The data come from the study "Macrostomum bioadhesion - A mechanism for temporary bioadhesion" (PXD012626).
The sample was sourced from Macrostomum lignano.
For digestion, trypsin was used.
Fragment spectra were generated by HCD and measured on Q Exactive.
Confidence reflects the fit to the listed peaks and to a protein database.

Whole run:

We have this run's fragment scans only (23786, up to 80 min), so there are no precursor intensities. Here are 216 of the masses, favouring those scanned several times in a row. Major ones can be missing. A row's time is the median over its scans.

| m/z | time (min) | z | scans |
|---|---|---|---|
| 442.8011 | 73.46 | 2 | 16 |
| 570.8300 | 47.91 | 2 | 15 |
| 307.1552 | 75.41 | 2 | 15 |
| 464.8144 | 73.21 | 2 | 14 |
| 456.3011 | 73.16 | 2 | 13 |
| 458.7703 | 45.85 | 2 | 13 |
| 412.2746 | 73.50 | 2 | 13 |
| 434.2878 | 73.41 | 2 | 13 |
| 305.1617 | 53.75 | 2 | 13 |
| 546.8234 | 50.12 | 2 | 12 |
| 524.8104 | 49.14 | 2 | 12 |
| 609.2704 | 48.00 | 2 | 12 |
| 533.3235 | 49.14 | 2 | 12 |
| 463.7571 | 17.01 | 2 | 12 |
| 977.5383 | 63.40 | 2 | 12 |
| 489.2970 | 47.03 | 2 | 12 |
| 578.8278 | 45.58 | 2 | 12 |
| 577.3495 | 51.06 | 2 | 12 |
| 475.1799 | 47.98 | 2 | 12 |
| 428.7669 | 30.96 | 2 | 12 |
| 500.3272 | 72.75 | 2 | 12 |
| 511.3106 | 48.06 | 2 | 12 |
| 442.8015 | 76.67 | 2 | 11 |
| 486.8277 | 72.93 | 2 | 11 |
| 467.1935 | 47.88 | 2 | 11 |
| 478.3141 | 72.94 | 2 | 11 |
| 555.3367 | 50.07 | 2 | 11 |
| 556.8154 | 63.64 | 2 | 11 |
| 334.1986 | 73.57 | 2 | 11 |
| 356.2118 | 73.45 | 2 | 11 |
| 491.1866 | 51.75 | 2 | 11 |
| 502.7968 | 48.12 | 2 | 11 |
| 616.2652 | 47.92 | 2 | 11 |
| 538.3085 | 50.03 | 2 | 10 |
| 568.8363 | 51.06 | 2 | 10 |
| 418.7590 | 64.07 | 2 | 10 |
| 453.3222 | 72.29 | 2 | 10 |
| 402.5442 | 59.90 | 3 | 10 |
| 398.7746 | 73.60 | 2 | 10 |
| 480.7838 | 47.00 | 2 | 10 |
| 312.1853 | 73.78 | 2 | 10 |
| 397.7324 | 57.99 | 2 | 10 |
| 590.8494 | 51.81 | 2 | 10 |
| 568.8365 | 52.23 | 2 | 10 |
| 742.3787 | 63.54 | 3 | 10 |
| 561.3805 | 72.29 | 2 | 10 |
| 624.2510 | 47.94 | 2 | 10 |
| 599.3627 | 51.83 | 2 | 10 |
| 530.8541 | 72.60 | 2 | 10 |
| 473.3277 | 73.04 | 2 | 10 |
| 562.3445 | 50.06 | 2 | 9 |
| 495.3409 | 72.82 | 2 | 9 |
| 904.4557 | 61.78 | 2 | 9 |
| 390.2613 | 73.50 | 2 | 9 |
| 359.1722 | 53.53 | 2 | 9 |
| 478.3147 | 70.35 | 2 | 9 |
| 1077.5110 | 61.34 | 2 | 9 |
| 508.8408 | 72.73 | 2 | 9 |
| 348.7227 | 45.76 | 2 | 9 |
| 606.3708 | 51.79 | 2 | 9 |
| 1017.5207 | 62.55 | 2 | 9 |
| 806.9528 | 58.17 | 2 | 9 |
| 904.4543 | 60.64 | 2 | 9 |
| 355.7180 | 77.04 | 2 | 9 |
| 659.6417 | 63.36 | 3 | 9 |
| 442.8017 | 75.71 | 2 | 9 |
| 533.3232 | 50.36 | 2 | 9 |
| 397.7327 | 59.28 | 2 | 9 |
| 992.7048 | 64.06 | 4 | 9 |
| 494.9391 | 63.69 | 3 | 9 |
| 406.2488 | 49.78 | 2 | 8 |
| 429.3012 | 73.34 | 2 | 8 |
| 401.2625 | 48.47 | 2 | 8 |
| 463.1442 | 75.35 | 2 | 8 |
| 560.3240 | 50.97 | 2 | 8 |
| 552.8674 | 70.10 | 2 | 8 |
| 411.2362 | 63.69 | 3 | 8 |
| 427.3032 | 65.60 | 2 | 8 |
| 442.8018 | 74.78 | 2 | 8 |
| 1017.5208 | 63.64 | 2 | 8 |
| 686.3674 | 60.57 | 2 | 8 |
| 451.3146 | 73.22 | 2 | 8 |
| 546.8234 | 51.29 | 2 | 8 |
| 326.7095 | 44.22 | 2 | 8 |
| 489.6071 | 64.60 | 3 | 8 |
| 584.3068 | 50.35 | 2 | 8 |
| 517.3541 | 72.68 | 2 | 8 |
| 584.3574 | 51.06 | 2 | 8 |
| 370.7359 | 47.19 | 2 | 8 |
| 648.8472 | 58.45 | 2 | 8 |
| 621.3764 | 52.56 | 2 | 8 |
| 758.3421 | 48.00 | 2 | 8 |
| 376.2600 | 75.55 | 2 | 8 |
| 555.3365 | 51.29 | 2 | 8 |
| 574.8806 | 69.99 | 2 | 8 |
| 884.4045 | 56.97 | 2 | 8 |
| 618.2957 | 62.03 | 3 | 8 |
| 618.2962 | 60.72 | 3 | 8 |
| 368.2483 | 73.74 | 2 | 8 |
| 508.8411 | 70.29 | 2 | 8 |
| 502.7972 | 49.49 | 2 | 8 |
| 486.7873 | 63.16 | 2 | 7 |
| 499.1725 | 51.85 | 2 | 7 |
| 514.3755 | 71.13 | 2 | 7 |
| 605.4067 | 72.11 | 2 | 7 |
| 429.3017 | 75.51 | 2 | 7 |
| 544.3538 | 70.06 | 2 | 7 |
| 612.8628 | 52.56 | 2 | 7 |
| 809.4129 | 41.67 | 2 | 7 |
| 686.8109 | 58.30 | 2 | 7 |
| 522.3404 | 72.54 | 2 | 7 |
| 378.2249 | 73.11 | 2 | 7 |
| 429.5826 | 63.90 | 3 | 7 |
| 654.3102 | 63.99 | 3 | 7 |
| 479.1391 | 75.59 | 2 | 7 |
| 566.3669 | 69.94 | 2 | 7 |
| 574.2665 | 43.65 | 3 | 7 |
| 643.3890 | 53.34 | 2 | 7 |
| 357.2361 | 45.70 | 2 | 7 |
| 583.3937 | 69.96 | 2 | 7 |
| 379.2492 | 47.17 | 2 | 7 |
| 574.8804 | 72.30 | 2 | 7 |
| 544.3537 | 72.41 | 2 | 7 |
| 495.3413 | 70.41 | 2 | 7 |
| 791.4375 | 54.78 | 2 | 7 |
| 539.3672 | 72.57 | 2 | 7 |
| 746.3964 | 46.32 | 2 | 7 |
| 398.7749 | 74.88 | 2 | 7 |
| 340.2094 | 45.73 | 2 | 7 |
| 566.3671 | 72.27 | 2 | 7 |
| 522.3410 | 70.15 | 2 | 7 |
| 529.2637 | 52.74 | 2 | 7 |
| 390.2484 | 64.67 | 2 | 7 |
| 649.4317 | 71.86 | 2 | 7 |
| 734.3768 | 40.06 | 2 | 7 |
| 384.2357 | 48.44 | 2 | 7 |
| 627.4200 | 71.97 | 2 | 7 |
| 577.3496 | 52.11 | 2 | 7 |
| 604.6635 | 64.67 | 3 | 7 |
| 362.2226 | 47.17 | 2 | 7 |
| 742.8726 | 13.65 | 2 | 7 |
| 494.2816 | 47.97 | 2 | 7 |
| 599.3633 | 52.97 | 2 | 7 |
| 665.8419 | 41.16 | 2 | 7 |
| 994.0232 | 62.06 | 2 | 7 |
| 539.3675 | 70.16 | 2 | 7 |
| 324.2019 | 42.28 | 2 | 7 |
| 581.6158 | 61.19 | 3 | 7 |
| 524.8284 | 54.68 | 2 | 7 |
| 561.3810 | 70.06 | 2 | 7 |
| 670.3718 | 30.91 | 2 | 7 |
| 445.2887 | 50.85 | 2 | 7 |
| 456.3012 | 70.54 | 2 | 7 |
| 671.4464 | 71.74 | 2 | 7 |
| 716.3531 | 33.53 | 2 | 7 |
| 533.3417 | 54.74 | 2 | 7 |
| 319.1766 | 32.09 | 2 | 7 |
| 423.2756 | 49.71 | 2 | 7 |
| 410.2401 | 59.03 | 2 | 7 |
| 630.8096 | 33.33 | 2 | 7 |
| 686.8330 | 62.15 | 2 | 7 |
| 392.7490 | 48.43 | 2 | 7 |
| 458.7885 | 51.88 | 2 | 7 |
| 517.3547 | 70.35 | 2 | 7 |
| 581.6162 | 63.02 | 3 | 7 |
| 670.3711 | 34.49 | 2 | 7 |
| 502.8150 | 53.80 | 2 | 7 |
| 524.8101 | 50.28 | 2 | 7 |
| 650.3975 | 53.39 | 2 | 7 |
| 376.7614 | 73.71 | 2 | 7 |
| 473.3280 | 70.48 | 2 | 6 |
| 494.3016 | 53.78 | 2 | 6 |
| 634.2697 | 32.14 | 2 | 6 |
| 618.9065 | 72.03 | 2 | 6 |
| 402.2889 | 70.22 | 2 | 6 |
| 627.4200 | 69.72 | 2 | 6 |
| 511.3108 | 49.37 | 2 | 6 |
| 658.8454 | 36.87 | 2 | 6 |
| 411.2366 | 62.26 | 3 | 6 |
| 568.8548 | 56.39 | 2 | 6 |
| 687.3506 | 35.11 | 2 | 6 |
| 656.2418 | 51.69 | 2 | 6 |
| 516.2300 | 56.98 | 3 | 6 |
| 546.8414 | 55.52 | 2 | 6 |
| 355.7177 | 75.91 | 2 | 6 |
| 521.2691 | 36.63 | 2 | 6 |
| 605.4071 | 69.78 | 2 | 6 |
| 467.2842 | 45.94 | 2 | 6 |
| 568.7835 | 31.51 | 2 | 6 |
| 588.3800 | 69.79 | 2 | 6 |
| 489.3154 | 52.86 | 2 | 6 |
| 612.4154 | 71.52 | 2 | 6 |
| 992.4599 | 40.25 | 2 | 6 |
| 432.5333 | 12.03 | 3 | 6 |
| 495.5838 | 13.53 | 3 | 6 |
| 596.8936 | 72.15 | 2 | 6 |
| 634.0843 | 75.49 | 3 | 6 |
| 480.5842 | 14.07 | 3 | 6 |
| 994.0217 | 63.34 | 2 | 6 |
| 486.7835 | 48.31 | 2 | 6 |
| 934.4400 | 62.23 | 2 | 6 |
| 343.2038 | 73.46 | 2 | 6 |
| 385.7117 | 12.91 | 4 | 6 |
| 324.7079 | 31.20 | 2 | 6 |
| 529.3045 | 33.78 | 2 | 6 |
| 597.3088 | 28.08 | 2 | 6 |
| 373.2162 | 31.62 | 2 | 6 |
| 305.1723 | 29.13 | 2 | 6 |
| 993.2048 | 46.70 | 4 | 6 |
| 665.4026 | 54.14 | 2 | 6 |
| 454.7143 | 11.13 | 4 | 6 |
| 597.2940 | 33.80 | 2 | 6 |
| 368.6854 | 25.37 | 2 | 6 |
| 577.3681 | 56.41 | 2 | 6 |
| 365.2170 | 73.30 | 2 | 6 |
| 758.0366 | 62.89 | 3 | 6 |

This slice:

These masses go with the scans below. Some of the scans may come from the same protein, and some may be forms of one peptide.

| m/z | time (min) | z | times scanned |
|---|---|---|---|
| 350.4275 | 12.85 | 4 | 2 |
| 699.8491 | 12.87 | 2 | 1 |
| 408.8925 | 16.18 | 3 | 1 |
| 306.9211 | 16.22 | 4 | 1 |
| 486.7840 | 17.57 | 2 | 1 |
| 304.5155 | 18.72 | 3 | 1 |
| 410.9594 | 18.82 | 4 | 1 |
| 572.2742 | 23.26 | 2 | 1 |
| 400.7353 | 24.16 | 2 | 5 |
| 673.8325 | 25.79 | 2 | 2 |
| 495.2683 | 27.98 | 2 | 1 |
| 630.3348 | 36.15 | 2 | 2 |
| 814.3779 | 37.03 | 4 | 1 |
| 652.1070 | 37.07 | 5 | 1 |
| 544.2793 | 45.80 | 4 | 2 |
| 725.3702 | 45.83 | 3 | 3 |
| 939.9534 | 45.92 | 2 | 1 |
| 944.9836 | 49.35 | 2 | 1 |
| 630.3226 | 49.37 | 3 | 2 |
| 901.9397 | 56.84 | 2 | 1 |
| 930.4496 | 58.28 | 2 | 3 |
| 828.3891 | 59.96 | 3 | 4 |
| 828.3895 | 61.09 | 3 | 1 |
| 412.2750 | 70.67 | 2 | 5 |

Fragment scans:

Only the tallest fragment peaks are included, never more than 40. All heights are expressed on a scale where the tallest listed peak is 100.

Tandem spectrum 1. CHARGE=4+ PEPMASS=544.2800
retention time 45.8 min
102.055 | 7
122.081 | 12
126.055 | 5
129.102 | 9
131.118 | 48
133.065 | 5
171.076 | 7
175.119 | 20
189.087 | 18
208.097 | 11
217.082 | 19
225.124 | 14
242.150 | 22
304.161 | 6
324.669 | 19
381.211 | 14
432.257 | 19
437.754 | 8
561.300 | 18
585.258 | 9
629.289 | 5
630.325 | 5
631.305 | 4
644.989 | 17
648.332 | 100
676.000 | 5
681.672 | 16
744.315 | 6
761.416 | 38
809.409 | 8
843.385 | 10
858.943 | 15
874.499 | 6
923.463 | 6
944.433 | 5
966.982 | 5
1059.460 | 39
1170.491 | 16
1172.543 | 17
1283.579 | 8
Possible identities:
* LQSEVDRLEDDLLSEKER (high, 99%)
Protein: Tropomyosin (BOX15_Mlig018936g2, A0A267H1L2)
Assignments:
y1	175.119
y2	304.161
y3	432.257
y4	561.300
y5	648.332
y5^2	324.669
y6	761.416
y6^2	381.211
y7	874.499
y7^2	437.754
y13^2	809.409
y14^2	858.943
y15^2	923.463
y16^2	966.982
y16^3	644.989
b2	242.150
y5-H2O	630.325
y5-NH3	631.305
b2-NH3	225.124
b11-NH3	1283.579
internal SE-CO	189.087
internal SE	217.082
E immonium	102.055

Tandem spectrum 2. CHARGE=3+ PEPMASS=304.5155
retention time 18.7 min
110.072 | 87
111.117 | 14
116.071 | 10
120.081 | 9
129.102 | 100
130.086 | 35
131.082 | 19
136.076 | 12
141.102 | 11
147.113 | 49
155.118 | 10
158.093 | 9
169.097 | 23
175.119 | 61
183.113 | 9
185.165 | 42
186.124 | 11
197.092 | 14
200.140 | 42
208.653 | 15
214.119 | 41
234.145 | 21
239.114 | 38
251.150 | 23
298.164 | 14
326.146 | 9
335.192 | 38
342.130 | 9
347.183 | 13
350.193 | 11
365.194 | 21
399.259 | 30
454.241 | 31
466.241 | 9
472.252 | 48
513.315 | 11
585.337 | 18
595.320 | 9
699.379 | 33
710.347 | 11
Possible identities:
* IVNIHTSK (high, 99%)
Protein: GPN-loop GTPase 1 (A0A1I8IYE3)
Assignments:
y1	147.113
y2	234.145
y3	335.192
y4	472.252
y5	585.337
y6	699.379
y6^2	350.193
y1-H2O	129.102
y1-NH3	130.086
y4-H2O	454.241
a2	185.165
internal VN-CO	186.124
internal VN	214.119
internal HT	239.114
internal IH	251.150
internal HTS	326.146
internal NIH	365.194
internal NIHT	466.241
H immonium	110.072

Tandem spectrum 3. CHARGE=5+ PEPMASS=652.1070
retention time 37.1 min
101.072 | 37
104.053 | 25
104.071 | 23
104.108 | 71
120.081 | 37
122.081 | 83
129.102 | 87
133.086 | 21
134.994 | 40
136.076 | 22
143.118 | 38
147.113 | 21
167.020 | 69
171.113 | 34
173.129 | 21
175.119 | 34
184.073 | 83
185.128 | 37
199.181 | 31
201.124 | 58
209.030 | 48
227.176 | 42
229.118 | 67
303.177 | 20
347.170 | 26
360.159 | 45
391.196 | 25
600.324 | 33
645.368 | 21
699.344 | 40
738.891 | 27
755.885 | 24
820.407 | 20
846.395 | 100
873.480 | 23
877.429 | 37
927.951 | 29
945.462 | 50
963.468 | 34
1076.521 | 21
Possible identities:
* SKADGEQQQDGGGAATNELTEVDRDLHEQR at M+2 (fairly high, 90%)
Protein: TLC domain-containing protein (A0A1I8HMR7)
Assignments:
y1	175.119
y2	303.177
y11^2	699.344
y12^2	755.885
y13^2	820.407
y14^2	877.429
y15^2	927.951
y16^2	963.468
Q immonium	101.072

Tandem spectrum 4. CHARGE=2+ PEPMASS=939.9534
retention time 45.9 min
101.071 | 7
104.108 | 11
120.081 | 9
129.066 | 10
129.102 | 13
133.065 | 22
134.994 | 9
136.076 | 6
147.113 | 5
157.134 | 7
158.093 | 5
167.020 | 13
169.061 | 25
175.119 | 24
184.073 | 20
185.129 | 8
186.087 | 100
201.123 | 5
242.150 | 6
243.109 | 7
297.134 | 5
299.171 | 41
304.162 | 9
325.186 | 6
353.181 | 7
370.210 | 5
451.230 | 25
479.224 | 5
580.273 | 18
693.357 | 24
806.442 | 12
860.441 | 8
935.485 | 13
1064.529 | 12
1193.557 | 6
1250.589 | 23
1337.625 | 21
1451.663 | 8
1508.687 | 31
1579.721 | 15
Possible identities:
* GQLAGNSGEEEILEFER at M+1 (high, 99%)
Protein: alkaline phosphatase (A0A1I8I3W5)
Assignments:
y1	175.119
y2	304.162
y3	451.230
y4	580.273
y5	693.357
y6	806.442
y7	935.485
y8	1064.529
y10	1250.589
y11	1337.625
y12	1451.663
y13	1508.687
y14	1579.721
b2	186.087
b3	299.171
b4	370.210
b2-NH3	169.061
b4-NH3	353.181
a2	158.093
internal AG	129.066
internal LA-CO	157.134
internal LA	185.129
internal QL	242.150
internal AGN	243.109
Q immonium	101.071
F immonium	120.081

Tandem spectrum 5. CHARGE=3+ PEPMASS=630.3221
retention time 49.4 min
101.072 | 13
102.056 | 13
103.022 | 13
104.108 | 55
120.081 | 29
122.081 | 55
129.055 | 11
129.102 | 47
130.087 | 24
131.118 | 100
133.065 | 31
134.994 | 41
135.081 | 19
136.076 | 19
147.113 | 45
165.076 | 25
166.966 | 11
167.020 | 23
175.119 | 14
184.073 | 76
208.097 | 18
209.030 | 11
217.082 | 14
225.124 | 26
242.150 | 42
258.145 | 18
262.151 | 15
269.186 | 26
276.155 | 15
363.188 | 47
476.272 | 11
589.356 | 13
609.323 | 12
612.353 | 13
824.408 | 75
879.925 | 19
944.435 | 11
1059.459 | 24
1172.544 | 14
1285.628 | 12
Against scan 1, this peptide measures about 285.15 Da lighter. Recurring here: scan 1's b2. Shifted by that mass: scan 1's y3 to 147.113 (y1 here), y4 to 276.155 (y2 here), y5 to 363.188 (y3 here), y6 to 476.272 (y4 here), y7 to 589.356 (y5 here).
Possible identities:
* LQSEVDRLEDDLLSEK (fairly high, 90%)
Protein: Tropomyosin (BOX15_Mlig018936g2, A0A267H1L2)
Assignments:
y1	147.113
y2	276.155
y3	363.188
y4	476.272
y5	589.356
y10^2	609.323
y14^2	824.408
b2	242.150
y1-H2O	129.102
y1-NH3	130.087
y2-H2O	258.145
y15-NH3^2	879.925
b2-NH3	225.124
Q immonium	101.072
E immonium	102.056

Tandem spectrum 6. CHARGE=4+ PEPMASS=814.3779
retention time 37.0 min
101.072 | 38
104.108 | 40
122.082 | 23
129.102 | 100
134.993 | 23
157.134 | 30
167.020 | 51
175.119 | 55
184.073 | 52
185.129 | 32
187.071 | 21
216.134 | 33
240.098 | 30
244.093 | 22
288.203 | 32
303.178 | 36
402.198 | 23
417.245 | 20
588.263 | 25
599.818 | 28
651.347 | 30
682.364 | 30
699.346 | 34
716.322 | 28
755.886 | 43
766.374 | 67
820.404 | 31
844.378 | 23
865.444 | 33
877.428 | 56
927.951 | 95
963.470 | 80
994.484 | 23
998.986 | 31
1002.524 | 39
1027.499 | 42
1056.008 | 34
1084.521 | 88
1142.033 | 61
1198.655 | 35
Possible identities:
* SKADGEQQQDGGGAATNELTEVDRDLHEQR (high, 99%)
Protein: TLC domain-containing protein (A0A1I8HMR7)
Assignments:
y1	175.119
y2	303.178
y5	682.364
y11^2	699.346
y12^2	755.886
y13^2	820.404
y14^2	877.428
y15^2	927.951
y16^2	963.470
y17^2	998.986
y18^2	1027.499
y19^2	1056.008
y20^2	1084.521
y21^2	1142.033
b2	216.134
b4	402.198
b6	588.263
b7	716.322
b8	844.378
internal AD	187.071
internal QD	244.093
Q immonium	101.072

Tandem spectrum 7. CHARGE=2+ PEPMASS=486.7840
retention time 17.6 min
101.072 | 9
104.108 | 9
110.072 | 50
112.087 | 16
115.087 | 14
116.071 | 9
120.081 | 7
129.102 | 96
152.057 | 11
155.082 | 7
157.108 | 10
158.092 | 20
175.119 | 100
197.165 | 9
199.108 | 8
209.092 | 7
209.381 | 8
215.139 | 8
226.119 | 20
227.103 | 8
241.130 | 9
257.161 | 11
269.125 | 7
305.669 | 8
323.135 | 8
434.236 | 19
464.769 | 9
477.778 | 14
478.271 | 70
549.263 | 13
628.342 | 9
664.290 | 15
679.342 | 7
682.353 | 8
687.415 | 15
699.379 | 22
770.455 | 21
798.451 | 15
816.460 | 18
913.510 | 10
Possible identities:
* RELGGAITR (low, 60%)
* RELKAEAR (very low, 25%)
* RSAALEAVR (very low, 5%)
More than one sequence is compatible with the scan.
Protein: Protein krueppel (A0A1I8IQT1), if the peptide is right
Assignments (first sequence):
y1	175.119
y7	687.415
y8	816.460
b8	798.451
y1-H2O	157.108
y1-NH3	158.092
b2-NH3	269.125
a8	770.455
p-H2O^2	477.778
p-NH3^2	478.271
R-NH3 immonium	112.087

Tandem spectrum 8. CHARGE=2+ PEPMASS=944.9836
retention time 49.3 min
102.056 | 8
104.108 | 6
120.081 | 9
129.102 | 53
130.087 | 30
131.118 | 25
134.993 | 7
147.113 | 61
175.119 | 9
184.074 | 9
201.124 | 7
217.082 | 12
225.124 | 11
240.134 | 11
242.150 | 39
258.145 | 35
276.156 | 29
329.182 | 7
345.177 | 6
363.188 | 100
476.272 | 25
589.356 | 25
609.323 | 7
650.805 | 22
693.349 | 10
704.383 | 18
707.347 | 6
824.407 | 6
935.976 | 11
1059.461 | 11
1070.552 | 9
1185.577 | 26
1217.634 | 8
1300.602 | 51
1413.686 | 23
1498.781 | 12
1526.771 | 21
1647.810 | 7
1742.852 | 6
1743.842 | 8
Same neutral mass as scan 5, at another charge and at about the same time. Shared peaks include scan 5's b2, y1, y2, y3, y4, y5, y10^2 and y14^2.
Possible identities:
* LQSEVDRLEDDLLSEK (high, 99%)
Protein: Tropomyosin (BOX15_Mlig018936g2, A0A267H1L2)
Assignments:
y1	147.113
y2	276.156
y3	363.188
y4	476.272
y5	589.356
y6	704.383
y10	1217.634
y10^2	609.323
y14	1647.810
y14^2	824.407
b2	242.150
b3	329.182
b9	1070.552
b10	1185.577
b11	1300.602
b11^2	650.805
b12	1413.686
b12^2	707.347
b13	1526.771
b15	1742.852
y1-H2O	129.102
y1-NH3	130.087
y2-H2O	258.145
y3-H2O	345.177
b2-NH3	225.124
a13	1498.781
p-H2O^2	935.976
internal LS	201.124
internal SE	217.082
E immonium	102.056
b15 iso1	1743.842

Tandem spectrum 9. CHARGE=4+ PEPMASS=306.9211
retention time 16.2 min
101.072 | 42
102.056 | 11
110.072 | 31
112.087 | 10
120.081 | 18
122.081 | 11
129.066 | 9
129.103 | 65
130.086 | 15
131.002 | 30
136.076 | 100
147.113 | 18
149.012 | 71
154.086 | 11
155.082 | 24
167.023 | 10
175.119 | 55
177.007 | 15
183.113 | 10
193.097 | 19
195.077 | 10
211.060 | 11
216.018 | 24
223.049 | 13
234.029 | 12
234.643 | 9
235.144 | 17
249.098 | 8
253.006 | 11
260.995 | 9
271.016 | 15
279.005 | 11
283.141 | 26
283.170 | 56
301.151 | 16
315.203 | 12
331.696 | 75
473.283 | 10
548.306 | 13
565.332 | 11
Possible identities:
* ATQYVPPHRR (high, 99%)
Protein: Uncharacterized protein (BOX15_Mlig030866g3, A0A267DYJ1)
Assignments:
y1	175.119
y3^2	234.643
y4	565.332
y4^2	283.170
y5^2	331.696
b3	301.151
y4-NH3	548.306
b2-H2O	155.082
b3-H2O	283.141
Q immonium	101.072
H immonium	110.072
R-NH3 immonium	112.087
Y immonium	136.076

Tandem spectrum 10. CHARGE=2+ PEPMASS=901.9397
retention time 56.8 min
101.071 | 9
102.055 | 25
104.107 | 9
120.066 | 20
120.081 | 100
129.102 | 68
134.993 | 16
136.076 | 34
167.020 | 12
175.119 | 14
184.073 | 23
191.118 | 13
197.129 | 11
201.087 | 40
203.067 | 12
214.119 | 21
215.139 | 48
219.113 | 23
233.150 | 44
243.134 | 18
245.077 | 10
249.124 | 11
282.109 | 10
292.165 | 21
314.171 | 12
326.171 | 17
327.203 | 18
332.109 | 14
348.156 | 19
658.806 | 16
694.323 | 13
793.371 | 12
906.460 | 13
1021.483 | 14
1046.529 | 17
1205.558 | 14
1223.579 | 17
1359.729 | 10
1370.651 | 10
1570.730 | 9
Possible identities:
* YKGISDELDTTFAELT (high, 99%)
Protein: Tropomyosin (BOX15_Mlig018936g2, A0A267H1L2)
Assignments:
y1	120.066
y2	233.150
b2	292.165
b7	793.371
b8	906.460
b9	1021.483
b11	1223.579
b12	1370.651
b14	1570.730
y1-H2O	102.055
y2-H2O	215.139
b11-H2O	1205.558
internal FA-CO	191.118
internal AE	201.087
internal SD	203.067
internal FA	219.113
internal EL	243.134
internal DE	245.077
internal TF	249.124
internal AEL	314.171
internal SDE	332.109
internal FAE	348.156
F immonium	120.081
Y immonium	136.076

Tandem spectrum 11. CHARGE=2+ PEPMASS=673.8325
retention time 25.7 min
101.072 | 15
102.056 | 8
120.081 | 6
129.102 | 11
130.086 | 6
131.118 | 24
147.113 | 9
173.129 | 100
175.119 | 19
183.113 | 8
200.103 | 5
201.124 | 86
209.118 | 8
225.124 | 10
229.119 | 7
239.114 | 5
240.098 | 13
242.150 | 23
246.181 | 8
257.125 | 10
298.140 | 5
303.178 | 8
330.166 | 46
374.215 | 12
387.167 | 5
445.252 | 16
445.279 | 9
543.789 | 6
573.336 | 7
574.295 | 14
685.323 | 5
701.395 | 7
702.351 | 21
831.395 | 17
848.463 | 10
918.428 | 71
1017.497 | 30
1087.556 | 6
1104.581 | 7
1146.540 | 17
Possible identities:
* SLEVSEQEAAQR (high, 99%)
Protein: Tropomyosin (BOX15_Mlig018936g2, A0A267H1L2)
Assignments:
y1	175.119
y2	303.178
y3	374.215
y4	445.252
y5	574.295
y6	702.351
y7	831.395
y8	918.428
y9	1017.497
y10	1146.540
b2	201.124
b3	330.166
y6-NH3	685.323
b2-H2O	183.113
a2	173.129
internal AQ	200.103
internal EV	229.119
Q immonium	101.072
E immonium	102.056
Probable second peptide in the scan: LQQQFQQAQVK (2+), giving y1 147.113, b2 242.150, y2 246.181, y4 445.279, y5 573.336, y6 701.395, y7 848.463, y9 1104.581

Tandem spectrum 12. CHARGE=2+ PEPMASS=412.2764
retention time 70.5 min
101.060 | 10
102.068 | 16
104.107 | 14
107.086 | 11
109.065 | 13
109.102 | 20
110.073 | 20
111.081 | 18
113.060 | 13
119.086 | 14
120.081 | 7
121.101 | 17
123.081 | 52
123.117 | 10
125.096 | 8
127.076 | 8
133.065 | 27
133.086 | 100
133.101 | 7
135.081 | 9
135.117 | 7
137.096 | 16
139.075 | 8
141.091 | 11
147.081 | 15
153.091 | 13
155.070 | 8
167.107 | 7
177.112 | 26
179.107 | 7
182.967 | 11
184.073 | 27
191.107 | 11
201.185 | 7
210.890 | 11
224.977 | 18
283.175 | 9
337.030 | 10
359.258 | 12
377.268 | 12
Possible identities: unassigned

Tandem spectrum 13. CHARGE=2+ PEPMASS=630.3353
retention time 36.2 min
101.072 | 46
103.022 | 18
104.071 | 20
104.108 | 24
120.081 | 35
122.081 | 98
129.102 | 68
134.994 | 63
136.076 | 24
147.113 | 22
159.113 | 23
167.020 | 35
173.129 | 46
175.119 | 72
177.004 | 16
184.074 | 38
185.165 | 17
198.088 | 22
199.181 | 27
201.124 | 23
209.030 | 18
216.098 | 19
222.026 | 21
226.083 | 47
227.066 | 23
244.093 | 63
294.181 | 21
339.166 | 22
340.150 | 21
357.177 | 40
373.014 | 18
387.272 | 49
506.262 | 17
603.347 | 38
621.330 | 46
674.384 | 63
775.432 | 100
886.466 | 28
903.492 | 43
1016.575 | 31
Possible identities:
* QDLQTATDVLR (high, 99%)
Protein: alkaline phosphatase (A0A1I8I3W5)
Assignments:
y1	175.119
y3	387.272
y5	603.347
y6	674.384
y7	775.432
y8	903.492
y9	1016.575
b2	244.093
b3	357.177
y8-NH3	886.466
b2-H2O	226.083
b2-NH3	227.066
b3-H2O	339.166
b3-NH3	340.150
a1	101.072
a2	216.098
p-H2O^2	621.330

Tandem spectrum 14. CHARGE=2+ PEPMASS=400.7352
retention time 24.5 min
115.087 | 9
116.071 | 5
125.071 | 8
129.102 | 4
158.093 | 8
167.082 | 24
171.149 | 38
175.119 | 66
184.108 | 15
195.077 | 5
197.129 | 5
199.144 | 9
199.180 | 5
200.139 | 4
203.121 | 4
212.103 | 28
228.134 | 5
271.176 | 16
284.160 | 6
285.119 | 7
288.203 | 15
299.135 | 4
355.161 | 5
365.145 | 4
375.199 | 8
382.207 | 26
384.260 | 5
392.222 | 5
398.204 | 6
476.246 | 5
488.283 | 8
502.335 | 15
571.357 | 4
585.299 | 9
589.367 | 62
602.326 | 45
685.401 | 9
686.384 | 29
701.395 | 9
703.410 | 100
Possible identities:
* VVNLAER (high, 99%)
Protein: Uncharacterized protein (BOX15_Mlig030866g3, A0A267DYJ1)
Assignments:
y1	175.119
y3	375.199
y4	488.283
y5	602.326
y6	701.395
b2	199.144
y1-NH3	158.093
y5-NH3	585.299
a2	171.149
p-NH3^2	392.222

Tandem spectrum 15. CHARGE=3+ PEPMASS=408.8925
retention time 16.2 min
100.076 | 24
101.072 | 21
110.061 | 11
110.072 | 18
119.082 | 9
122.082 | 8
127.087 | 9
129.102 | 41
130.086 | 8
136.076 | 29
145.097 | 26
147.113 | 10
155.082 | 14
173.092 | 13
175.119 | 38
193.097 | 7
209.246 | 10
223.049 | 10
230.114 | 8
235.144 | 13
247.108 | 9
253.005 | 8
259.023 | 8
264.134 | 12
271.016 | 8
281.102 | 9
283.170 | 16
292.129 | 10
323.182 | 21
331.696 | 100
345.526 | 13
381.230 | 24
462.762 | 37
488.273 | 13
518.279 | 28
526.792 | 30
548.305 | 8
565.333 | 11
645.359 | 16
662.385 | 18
The same neutral mass as scan 9, at another charge and at about the same time. Shared peaks include scan 9's y1, y4, y4^2 and y5^2.
Possible identities:
* ATQYVPPHRR (high, 99%)
Protein: Uncharacterized protein (BOX15_Mlig030866g3, A0A267DYJ1)
Assignments:
y1	175.119
y4	565.333
y4^2	283.170
y5	662.385
y5^2	331.696
y6^2	381.230
y7^2	462.762
y8^2	526.792
b2	173.092
y4-NH3	548.305
y5-NH3	645.359
y5-NH3^2	323.182
y8-NH3^2	518.279
b2-H2O	155.082
a2	145.097
internal TQ	230.114
internal QY-CO	264.134
internal QY	292.129
internal PPHR	488.273
Q immonium	101.072
H immonium	110.072
Y immonium	136.076

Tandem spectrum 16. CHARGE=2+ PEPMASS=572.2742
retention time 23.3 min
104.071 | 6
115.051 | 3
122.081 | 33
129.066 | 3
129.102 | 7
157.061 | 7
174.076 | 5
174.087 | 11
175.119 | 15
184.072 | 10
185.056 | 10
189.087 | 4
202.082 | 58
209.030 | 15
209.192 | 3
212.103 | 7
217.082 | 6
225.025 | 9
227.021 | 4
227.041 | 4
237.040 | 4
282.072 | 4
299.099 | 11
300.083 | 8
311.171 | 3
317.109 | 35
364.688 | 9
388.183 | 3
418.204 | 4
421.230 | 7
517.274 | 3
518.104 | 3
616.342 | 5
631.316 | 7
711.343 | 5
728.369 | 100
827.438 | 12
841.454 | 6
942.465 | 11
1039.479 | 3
Possible identities:
* NSDVPNVNER (high, 99%)
Protein: alkaline phosphatase (A0A1I8I3W5)
Assignments:
y1	175.119
y3	418.204
y4	517.274
y5	631.316
y6	728.369
y6^2	364.688
y7	827.438
y8	942.465
b2	202.082
b3	317.109
y6-NH3	711.343
b2-H2O	184.072
b2-NH3	185.056
b3-H2O	299.099
b3-NH3	300.083
a2	174.087
internal PN	212.103
internal VPN	311.171

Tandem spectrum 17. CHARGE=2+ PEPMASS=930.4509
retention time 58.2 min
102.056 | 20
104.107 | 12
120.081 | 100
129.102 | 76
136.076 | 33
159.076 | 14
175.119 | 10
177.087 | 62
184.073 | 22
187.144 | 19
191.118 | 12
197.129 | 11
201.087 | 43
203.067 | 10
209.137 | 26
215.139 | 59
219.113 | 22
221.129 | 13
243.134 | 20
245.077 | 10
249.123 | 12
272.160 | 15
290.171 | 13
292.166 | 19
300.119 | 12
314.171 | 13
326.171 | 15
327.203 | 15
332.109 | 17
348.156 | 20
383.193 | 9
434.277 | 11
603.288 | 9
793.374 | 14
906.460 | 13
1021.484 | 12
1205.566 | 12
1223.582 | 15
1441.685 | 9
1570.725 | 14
Compared with scan 10, this peptide measures about 57.02 Da heavier. Recurring here: that scan's b2, b7, b8, b9, b11 and b14. Shifted by that mass: scan 10's y1 to 177.087 (y2 here), y2 to 290.171 (y3 here).
Possible identities:
* YKGISDELDTTFAELTG (high, 99%)
Protein: Tropomyosin (BOX15_Mlig018936g2, A0A267H1L2)
Assignments:
y2	177.087
y3	290.171
b2	292.166
b7	793.374
b8	906.460
b9	1021.484
b11	1223.582
b13	1441.685
b14	1570.725
y2-H2O	159.076
y3-H2O	272.160
b11-H2O	1205.566
b11-H2O^2	603.288
internal LT-CO	187.144
internal FA-CO	191.118
internal LT-H2O	197.129
internal AE	201.087
internal SD	203.067
internal LT	215.139
internal FA	219.113
internal TF-CO	221.129
internal EL	243.134
internal DE	245.077
internal TF	249.123
internal AEL	314.171
internal SDE	332.109
internal FAE	348.156
E immonium	102.056
F immonium	120.081
Y immonium	136.076

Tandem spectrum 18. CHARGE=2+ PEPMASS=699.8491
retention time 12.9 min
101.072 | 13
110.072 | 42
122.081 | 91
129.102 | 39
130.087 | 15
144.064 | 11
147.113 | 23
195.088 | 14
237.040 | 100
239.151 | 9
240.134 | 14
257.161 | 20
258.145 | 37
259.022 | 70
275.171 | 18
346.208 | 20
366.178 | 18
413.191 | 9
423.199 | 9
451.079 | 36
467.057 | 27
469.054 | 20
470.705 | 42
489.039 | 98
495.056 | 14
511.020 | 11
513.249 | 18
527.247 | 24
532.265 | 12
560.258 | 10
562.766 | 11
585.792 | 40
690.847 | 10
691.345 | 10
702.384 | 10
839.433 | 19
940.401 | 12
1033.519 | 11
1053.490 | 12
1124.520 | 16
Possible identities:
* IDHGHHENLAQK (high, 99%)
Protein: alkaline phosphatase (A0A1I8I3W5)
Assignments:
y1	147.113
y2	275.171
y3	346.208
y6	702.384
y7	839.433
y9	1033.519
y10^2	585.792
b3	366.178
b4	423.199
b5	560.258
b8	940.401
b8^2	470.705
b9	1053.490
b9^2	527.247
b10	1124.520
b10^2	562.766
y1-H2O	129.102
y1-NH3	130.087
y2-H2O	257.161
y2-NH3	258.145
a5	532.265
p-H2O^2	690.847
Q immonium	101.072
H immonium	110.072
p-H2O^2 iso1	691.345

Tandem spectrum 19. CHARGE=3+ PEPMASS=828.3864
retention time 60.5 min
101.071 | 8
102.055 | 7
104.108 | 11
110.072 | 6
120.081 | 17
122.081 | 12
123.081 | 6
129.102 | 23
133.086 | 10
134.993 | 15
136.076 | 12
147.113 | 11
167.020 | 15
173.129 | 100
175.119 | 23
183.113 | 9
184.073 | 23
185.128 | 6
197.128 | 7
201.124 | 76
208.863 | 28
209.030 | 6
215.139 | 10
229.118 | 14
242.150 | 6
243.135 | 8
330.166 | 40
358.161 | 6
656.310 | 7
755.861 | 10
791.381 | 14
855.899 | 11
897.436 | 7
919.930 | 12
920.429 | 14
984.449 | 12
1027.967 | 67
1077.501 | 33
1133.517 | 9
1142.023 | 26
Against scan 11, the neutral mass is about 1136.49 Da heavier. Shared peaks include scan 11's b2, b3 and y1.
Possible identities:
* SLEVSEQEAAQREESYEETIR (fairly high, 90%)
Protein: Tropomyosin (BOX15_Mlig018936g2, A0A267H1L2)
Assignments:
y1	175.119
y7	897.436
y10^2	656.310
y12^2	755.861
y13^2	791.381
y14^2	855.899
y15^2	919.930
y16^2	984.449
y17^2	1027.967
y18^2	1077.501
y19^2	1142.023
b2	201.124
b3	330.166
y19-NH3^2	1133.517
b2-H2O	183.113
a2	173.129
internal TI-H2O	197.128
internal TI	215.139
internal EV	229.118
internal LE	243.135
Q immonium	101.071
E immonium	102.055
Y immonium	136.076
y15^2 iso1	920.429

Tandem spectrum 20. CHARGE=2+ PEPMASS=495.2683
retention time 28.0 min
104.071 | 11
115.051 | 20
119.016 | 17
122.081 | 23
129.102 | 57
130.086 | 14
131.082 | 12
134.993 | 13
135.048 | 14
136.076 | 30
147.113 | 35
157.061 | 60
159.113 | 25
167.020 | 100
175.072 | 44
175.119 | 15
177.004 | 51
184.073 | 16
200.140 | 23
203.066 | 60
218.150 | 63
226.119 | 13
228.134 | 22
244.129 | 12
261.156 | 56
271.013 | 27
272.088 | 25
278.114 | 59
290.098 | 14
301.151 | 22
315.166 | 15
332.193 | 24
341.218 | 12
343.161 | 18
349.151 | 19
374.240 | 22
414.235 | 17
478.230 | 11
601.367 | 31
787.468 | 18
Possible identities:
* SDSVNLINK (high, 99%)
Protein: alkaline phosphatase (A0A1I8I3W5)
Assignments:
y1	147.113
y2	261.156
y3	374.240
y5	601.367
y7	787.468
b2	203.066
b3	290.098
y1-H2O	129.102
y1-NH3	130.086
y2-NH3	244.129
b3-H2O	272.088
a2	175.072
internal SVN	301.151
internal NLI	341.218
internal SVNL	414.235

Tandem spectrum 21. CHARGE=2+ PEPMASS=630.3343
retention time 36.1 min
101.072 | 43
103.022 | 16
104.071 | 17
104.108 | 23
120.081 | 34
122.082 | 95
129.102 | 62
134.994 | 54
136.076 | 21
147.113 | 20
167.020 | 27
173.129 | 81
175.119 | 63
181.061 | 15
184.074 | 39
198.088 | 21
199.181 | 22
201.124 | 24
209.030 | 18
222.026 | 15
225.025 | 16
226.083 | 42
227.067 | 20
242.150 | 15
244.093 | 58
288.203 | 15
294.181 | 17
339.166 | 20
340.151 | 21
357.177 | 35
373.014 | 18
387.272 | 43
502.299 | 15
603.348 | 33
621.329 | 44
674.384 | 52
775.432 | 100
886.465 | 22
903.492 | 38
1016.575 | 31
Same precursor as scan 13 and at about the same time. The peaks in common include that scan's b3, y1, y3, y5, y6, y7, y8 and y9.
Possible identities:
* QDLQTATDVLR (high, 99%)
Protein: alkaline phosphatase (A0A1I8I3W5)
Assignments:
y1	175.119
y2	288.203
y3	387.272
y4	502.299
y5	603.348
y6	674.384
y7	775.432
y8	903.492
y9	1016.575
b2	244.093
b3	357.177
y8-NH3	886.465
b2-H2O	226.083
b2-NH3	227.067
b3-H2O	339.166
b3-NH3	340.151
a1	101.072
p-H2O^2	621.329
internal LQ	242.150

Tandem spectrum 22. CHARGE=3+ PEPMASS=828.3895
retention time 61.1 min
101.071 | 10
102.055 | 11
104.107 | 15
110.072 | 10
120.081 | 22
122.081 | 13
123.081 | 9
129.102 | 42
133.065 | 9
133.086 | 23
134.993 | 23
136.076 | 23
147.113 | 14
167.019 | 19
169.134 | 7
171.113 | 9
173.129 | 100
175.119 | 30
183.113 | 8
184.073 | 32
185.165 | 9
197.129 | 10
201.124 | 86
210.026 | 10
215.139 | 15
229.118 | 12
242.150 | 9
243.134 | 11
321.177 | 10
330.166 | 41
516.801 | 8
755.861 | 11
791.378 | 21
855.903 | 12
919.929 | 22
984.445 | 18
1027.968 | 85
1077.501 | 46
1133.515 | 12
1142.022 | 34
The same precursor as scan 19. Recurring here: that scan's y12^2, y13^2, y14^2, y15^2, y16^2, y17^2, y18^2 and y19^2.
Possible identities:
* SLEVSEQEAAQREESYEETIR (fairly high, 90%)
Protein: Tropomyosin (BOX15_Mlig018936g2, A0A267H1L2)
Assignments:
y1	175.119
y12^2	755.861
y13^2	791.378
y14^2	855.903
y15^2	919.929
y16^2	984.445
y17^2	1027.968
y18^2	1077.501
y19^2	1142.022
b2	201.124
b3	330.166
y19-NH3^2	1133.515
b2-H2O	183.113
a2	173.129
internal TI-H2O	197.129
internal TI	215.139
internal EV	229.118
internal LE	243.134
Q immonium	101.071
E immonium	102.055
Y immonium	136.076

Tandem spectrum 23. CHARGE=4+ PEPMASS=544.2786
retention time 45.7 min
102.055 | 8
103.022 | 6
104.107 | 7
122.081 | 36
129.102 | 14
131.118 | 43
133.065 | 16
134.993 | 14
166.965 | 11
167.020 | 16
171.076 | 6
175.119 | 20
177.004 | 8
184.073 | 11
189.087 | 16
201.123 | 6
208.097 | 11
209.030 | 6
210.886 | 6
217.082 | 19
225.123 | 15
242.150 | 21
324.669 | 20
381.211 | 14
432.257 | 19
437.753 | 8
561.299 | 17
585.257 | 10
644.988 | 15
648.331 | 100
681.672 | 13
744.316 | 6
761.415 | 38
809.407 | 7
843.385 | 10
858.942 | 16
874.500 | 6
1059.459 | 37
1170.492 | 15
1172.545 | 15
The same precursor as scan 1 and at about the same time. The peaks in common include scan 1's y5^2, y6, y6^2, y7, y7^2, y13^2, y14^2 and y16^3.
Possible identities:
* LQSEVDRLEDDLLSEKER (high, 99%)
Protein: Tropomyosin (BOX15_Mlig018936g2, A0A267H1L2)
Assignments:
y1	175.119
y3	432.257
y4	561.299
y5	648.331
y5^2	324.669
y6	761.415
y6^2	381.211
y7	874.500
y7^2	437.753
y13^2	809.407
y14^2	858.942
y16^3	644.988
b2	242.150
b2-NH3	225.123
internal SE-CO	189.087
internal LS	201.123
internal SE	217.082
E immonium	102.055

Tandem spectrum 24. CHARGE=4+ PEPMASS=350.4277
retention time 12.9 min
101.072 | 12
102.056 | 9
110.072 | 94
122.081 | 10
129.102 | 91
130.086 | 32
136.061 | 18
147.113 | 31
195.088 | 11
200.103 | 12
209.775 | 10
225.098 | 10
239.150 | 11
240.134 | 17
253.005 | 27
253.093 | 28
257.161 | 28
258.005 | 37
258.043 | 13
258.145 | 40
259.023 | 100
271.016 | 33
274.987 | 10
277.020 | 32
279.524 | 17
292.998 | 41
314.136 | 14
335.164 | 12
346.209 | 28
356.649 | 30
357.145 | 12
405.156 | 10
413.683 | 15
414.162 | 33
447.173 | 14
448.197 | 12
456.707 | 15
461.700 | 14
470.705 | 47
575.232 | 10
The same neutral mass as scan 18, in a different charge state and at about the same time. Shared peaks include that scan's b8^2, y1 and y3.
Possible identities:
* IDHGHHENLAQK (fairly high, 90%)
Protein: alkaline phosphatase (A0A1I8I3W5)
Assignments:
y1	147.113
y3	346.209
b7^2	413.683
b8^2	470.705
b8^3	314.136
y1-H2O	129.102
y1-NH3	130.086
y2-H2O	257.161
y2-NH3	258.145
b8-H2O^2	461.700
internal DHGH	447.173
Q immonium	101.072
E immonium	102.056
H immonium	110.072

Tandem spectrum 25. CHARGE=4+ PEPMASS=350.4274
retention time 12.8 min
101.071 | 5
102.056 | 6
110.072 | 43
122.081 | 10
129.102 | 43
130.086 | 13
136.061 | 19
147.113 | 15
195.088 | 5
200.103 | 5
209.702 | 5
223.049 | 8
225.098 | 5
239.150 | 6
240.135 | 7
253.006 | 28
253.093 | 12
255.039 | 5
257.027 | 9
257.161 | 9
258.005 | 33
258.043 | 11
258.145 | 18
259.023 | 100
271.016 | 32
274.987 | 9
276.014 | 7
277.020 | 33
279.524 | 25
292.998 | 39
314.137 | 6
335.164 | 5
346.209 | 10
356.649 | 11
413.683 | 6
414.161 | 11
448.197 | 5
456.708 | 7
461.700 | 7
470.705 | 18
Same precursor as scan 24 and at about the same time. The peaks in common include scan 24's b7^2, b8^2, b8^3, y1 and y3.
Possible identities:
* IDHGHHENLAQK (fairly high, 90%)
Protein: alkaline phosphatase (A0A1I8I3W5)
Assignments:
y1	147.113
y3	346.209
b7^2	413.683
b8^2	470.705
b8^3	314.137
y1-H2O	129.102
y1-NH3	130.086
y2-H2O	257.161
y2-NH3	258.145
b8-H2O^2	461.700
Q immonium	101.071
E immonium	102.056
H immonium	110.072

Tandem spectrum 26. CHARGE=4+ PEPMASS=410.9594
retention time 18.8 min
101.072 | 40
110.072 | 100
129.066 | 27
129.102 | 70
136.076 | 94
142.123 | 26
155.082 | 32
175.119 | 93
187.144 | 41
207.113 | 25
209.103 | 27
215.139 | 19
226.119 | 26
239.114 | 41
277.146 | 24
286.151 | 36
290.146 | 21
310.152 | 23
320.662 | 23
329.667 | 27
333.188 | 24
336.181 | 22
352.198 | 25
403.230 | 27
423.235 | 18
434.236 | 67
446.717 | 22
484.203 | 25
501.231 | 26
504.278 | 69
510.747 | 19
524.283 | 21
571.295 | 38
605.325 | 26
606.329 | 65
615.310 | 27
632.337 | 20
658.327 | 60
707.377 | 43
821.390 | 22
Possible identities:
* ITHATPGAAYSHTASR (high, 99%)
Protein: alkaline phosphatase (A0A1I8I3W5)
Assignments:
y1	175.119
y3	333.188
y4	434.236
y5	571.295
y5^2	286.151
y6	658.327
y6^2	329.667
y7	821.390
y8^2	446.717
y10^2	510.747
b2	215.139
b3	352.198
b4	423.235
b5	524.283
y5-H2O^2	277.146
y6-H2O^2	320.662
a2	187.144
internal GA-CO	101.072
internal GA	129.066
internal PG	155.082
internal HA	209.103
internal PGA	226.119
internal TH	239.114
internal THA	310.152
H immonium	110.072
Y immonium	136.076

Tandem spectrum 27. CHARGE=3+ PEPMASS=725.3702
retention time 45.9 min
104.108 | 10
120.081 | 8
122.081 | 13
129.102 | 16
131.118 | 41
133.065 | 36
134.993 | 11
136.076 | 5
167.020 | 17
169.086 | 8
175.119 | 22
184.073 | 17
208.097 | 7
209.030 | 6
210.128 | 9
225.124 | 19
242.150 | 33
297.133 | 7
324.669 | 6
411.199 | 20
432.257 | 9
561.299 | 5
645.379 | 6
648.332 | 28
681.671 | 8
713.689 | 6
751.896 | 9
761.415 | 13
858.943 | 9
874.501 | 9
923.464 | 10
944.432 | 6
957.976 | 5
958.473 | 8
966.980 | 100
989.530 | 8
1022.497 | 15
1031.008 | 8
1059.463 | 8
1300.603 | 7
Same neutral mass as scan 1, at another charge and at about the same time. The peaks in common include scan 1's y4, y5, y5^2, y6, y7, y14^2, y15^2 and y16^2.
Possible identities:
* LQSEVDRLEDDLLSEKER (high, 99%)
Protein: Tropomyosin (BOX15_Mlig018936g2, A0A267H1L2)
Assignments:
y1	175.119
y3	432.257
y4	561.299
y5	648.332
y5^2	324.669
y6	761.415
y7	874.501
y8	989.530
y12^2	751.896
y14^2	858.943
y15^2	923.464
y16^2	966.980
y17^2	1031.008
b2	242.150
b11	1300.603
y16-H2O^2	957.976
y16-NH3^2	958.473
y17-NH3^2	1022.497
b2-NH3	225.124

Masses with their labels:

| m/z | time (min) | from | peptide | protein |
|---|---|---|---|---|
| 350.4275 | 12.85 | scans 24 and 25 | IDHGHHENLAQK | alkaline phosphatase (A0A1I8I3W5) |
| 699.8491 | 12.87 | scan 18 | IDHGHHENLAQK | alkaline phosphatase (A0A1I8I3W5) |
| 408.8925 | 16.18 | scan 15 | ATQYVPPHRR | Uncharacterized protein (A0A267DYJ1) |
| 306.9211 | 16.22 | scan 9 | ATQYVPPHRR | Uncharacterized protein (A0A267DYJ1) |
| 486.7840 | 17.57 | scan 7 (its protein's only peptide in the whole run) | RELGGAITR (uncertain) | Protein krueppel (A0A1I8IQT1), if the peptide is right (rests on one peptide) |
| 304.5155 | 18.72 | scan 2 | IVNIHTSK | GPN-loop GTPase 1 (A0A1I8IYE3) |
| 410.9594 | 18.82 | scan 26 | ITHATPGAAYSHTASR | alkaline phosphatase (A0A1I8I3W5) |
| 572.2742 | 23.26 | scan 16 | NSDVPNVNER | alkaline phosphatase (A0A1I8I3W5) |
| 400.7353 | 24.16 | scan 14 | VVNLAER | Uncharacterized protein (A0A267DYJ1) |
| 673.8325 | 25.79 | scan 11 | SLEVSEQEAAQR | Tropomyosin (A0A267H1L2) |
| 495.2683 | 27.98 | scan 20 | SDSVNLINK | alkaline phosphatase (A0A1I8I3W5) |
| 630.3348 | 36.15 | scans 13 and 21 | QDLQTATDVLR | alkaline phosphatase (A0A1I8I3W5) |
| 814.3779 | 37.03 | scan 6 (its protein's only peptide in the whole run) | SKADGEQQQDGGGAATNELTEVDRDLHEQR | TLC domain-containing protein (A0A1I8HMR7) (rests on one peptide) |
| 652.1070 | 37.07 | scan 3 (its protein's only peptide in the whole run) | SKADGEQQQDGGGAATNELTEVDRDLHEQR at M+2 | TLC domain-containing protein (A0A1I8HMR7) (rests on one peptide) |
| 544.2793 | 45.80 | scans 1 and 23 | LQSEVDRLEDDLLSEKER | Tropomyosin (A0A267H1L2) |
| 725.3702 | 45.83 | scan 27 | LQSEVDRLEDDLLSEKER | Tropomyosin (A0A267H1L2) |
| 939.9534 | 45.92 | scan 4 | GQLAGNSGEEEILEFER at M+1 | alkaline phosphatase (A0A1I8I3W5) |
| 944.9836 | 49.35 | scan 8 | LQSEVDRLEDDLLSEK | Tropomyosin (A0A267H1L2) |
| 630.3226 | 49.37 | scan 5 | LQSEVDRLEDDLLSEK | Tropomyosin (A0A267H1L2) |
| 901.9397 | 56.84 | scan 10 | YKGISDELDTTFAELT | Tropomyosin (A0A267H1L2) |
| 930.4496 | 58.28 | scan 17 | YKGISDELDTTFAELTG | Tropomyosin (A0A267H1L2) |
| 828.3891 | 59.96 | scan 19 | SLEVSEQEAAQREESYEETIR | Tropomyosin (A0A267H1L2) |
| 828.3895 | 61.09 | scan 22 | SLEVSEQEAAQREESYEETIR | Tropomyosin (A0A267H1L2) |
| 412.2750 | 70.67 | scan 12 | likely a PEG-type polymer or detergent, one of a series 44.026 Da apart in neutral mass | - |

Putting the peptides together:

- Scans 1, 5, 8, 10, 11, 17, 19, 22, 23 and 27: 6 peptides of Tropomyosin (BOX15_Mlig018936g2, A0A267H1L2). These scans cover residues 262-282 and 305-339 of its 340 residues.
- Scans 4, 13, 16, 18, 20, 21, 24, 25 and 26: 6 peptides of alkaline phosphatase (A0A1I8I3W5). These scans cover residues 46-56, 87-103, 182-197, 206-215, 264-272 and 355-366 of its 1052 residues.
- Scans 9, 14 and 15: 2 peptides of Uncharacterized protein (BOX15_Mlig030866g3, A0A267DYJ1). These scans cover residues 20-26 and 118-127 of its 241 residues.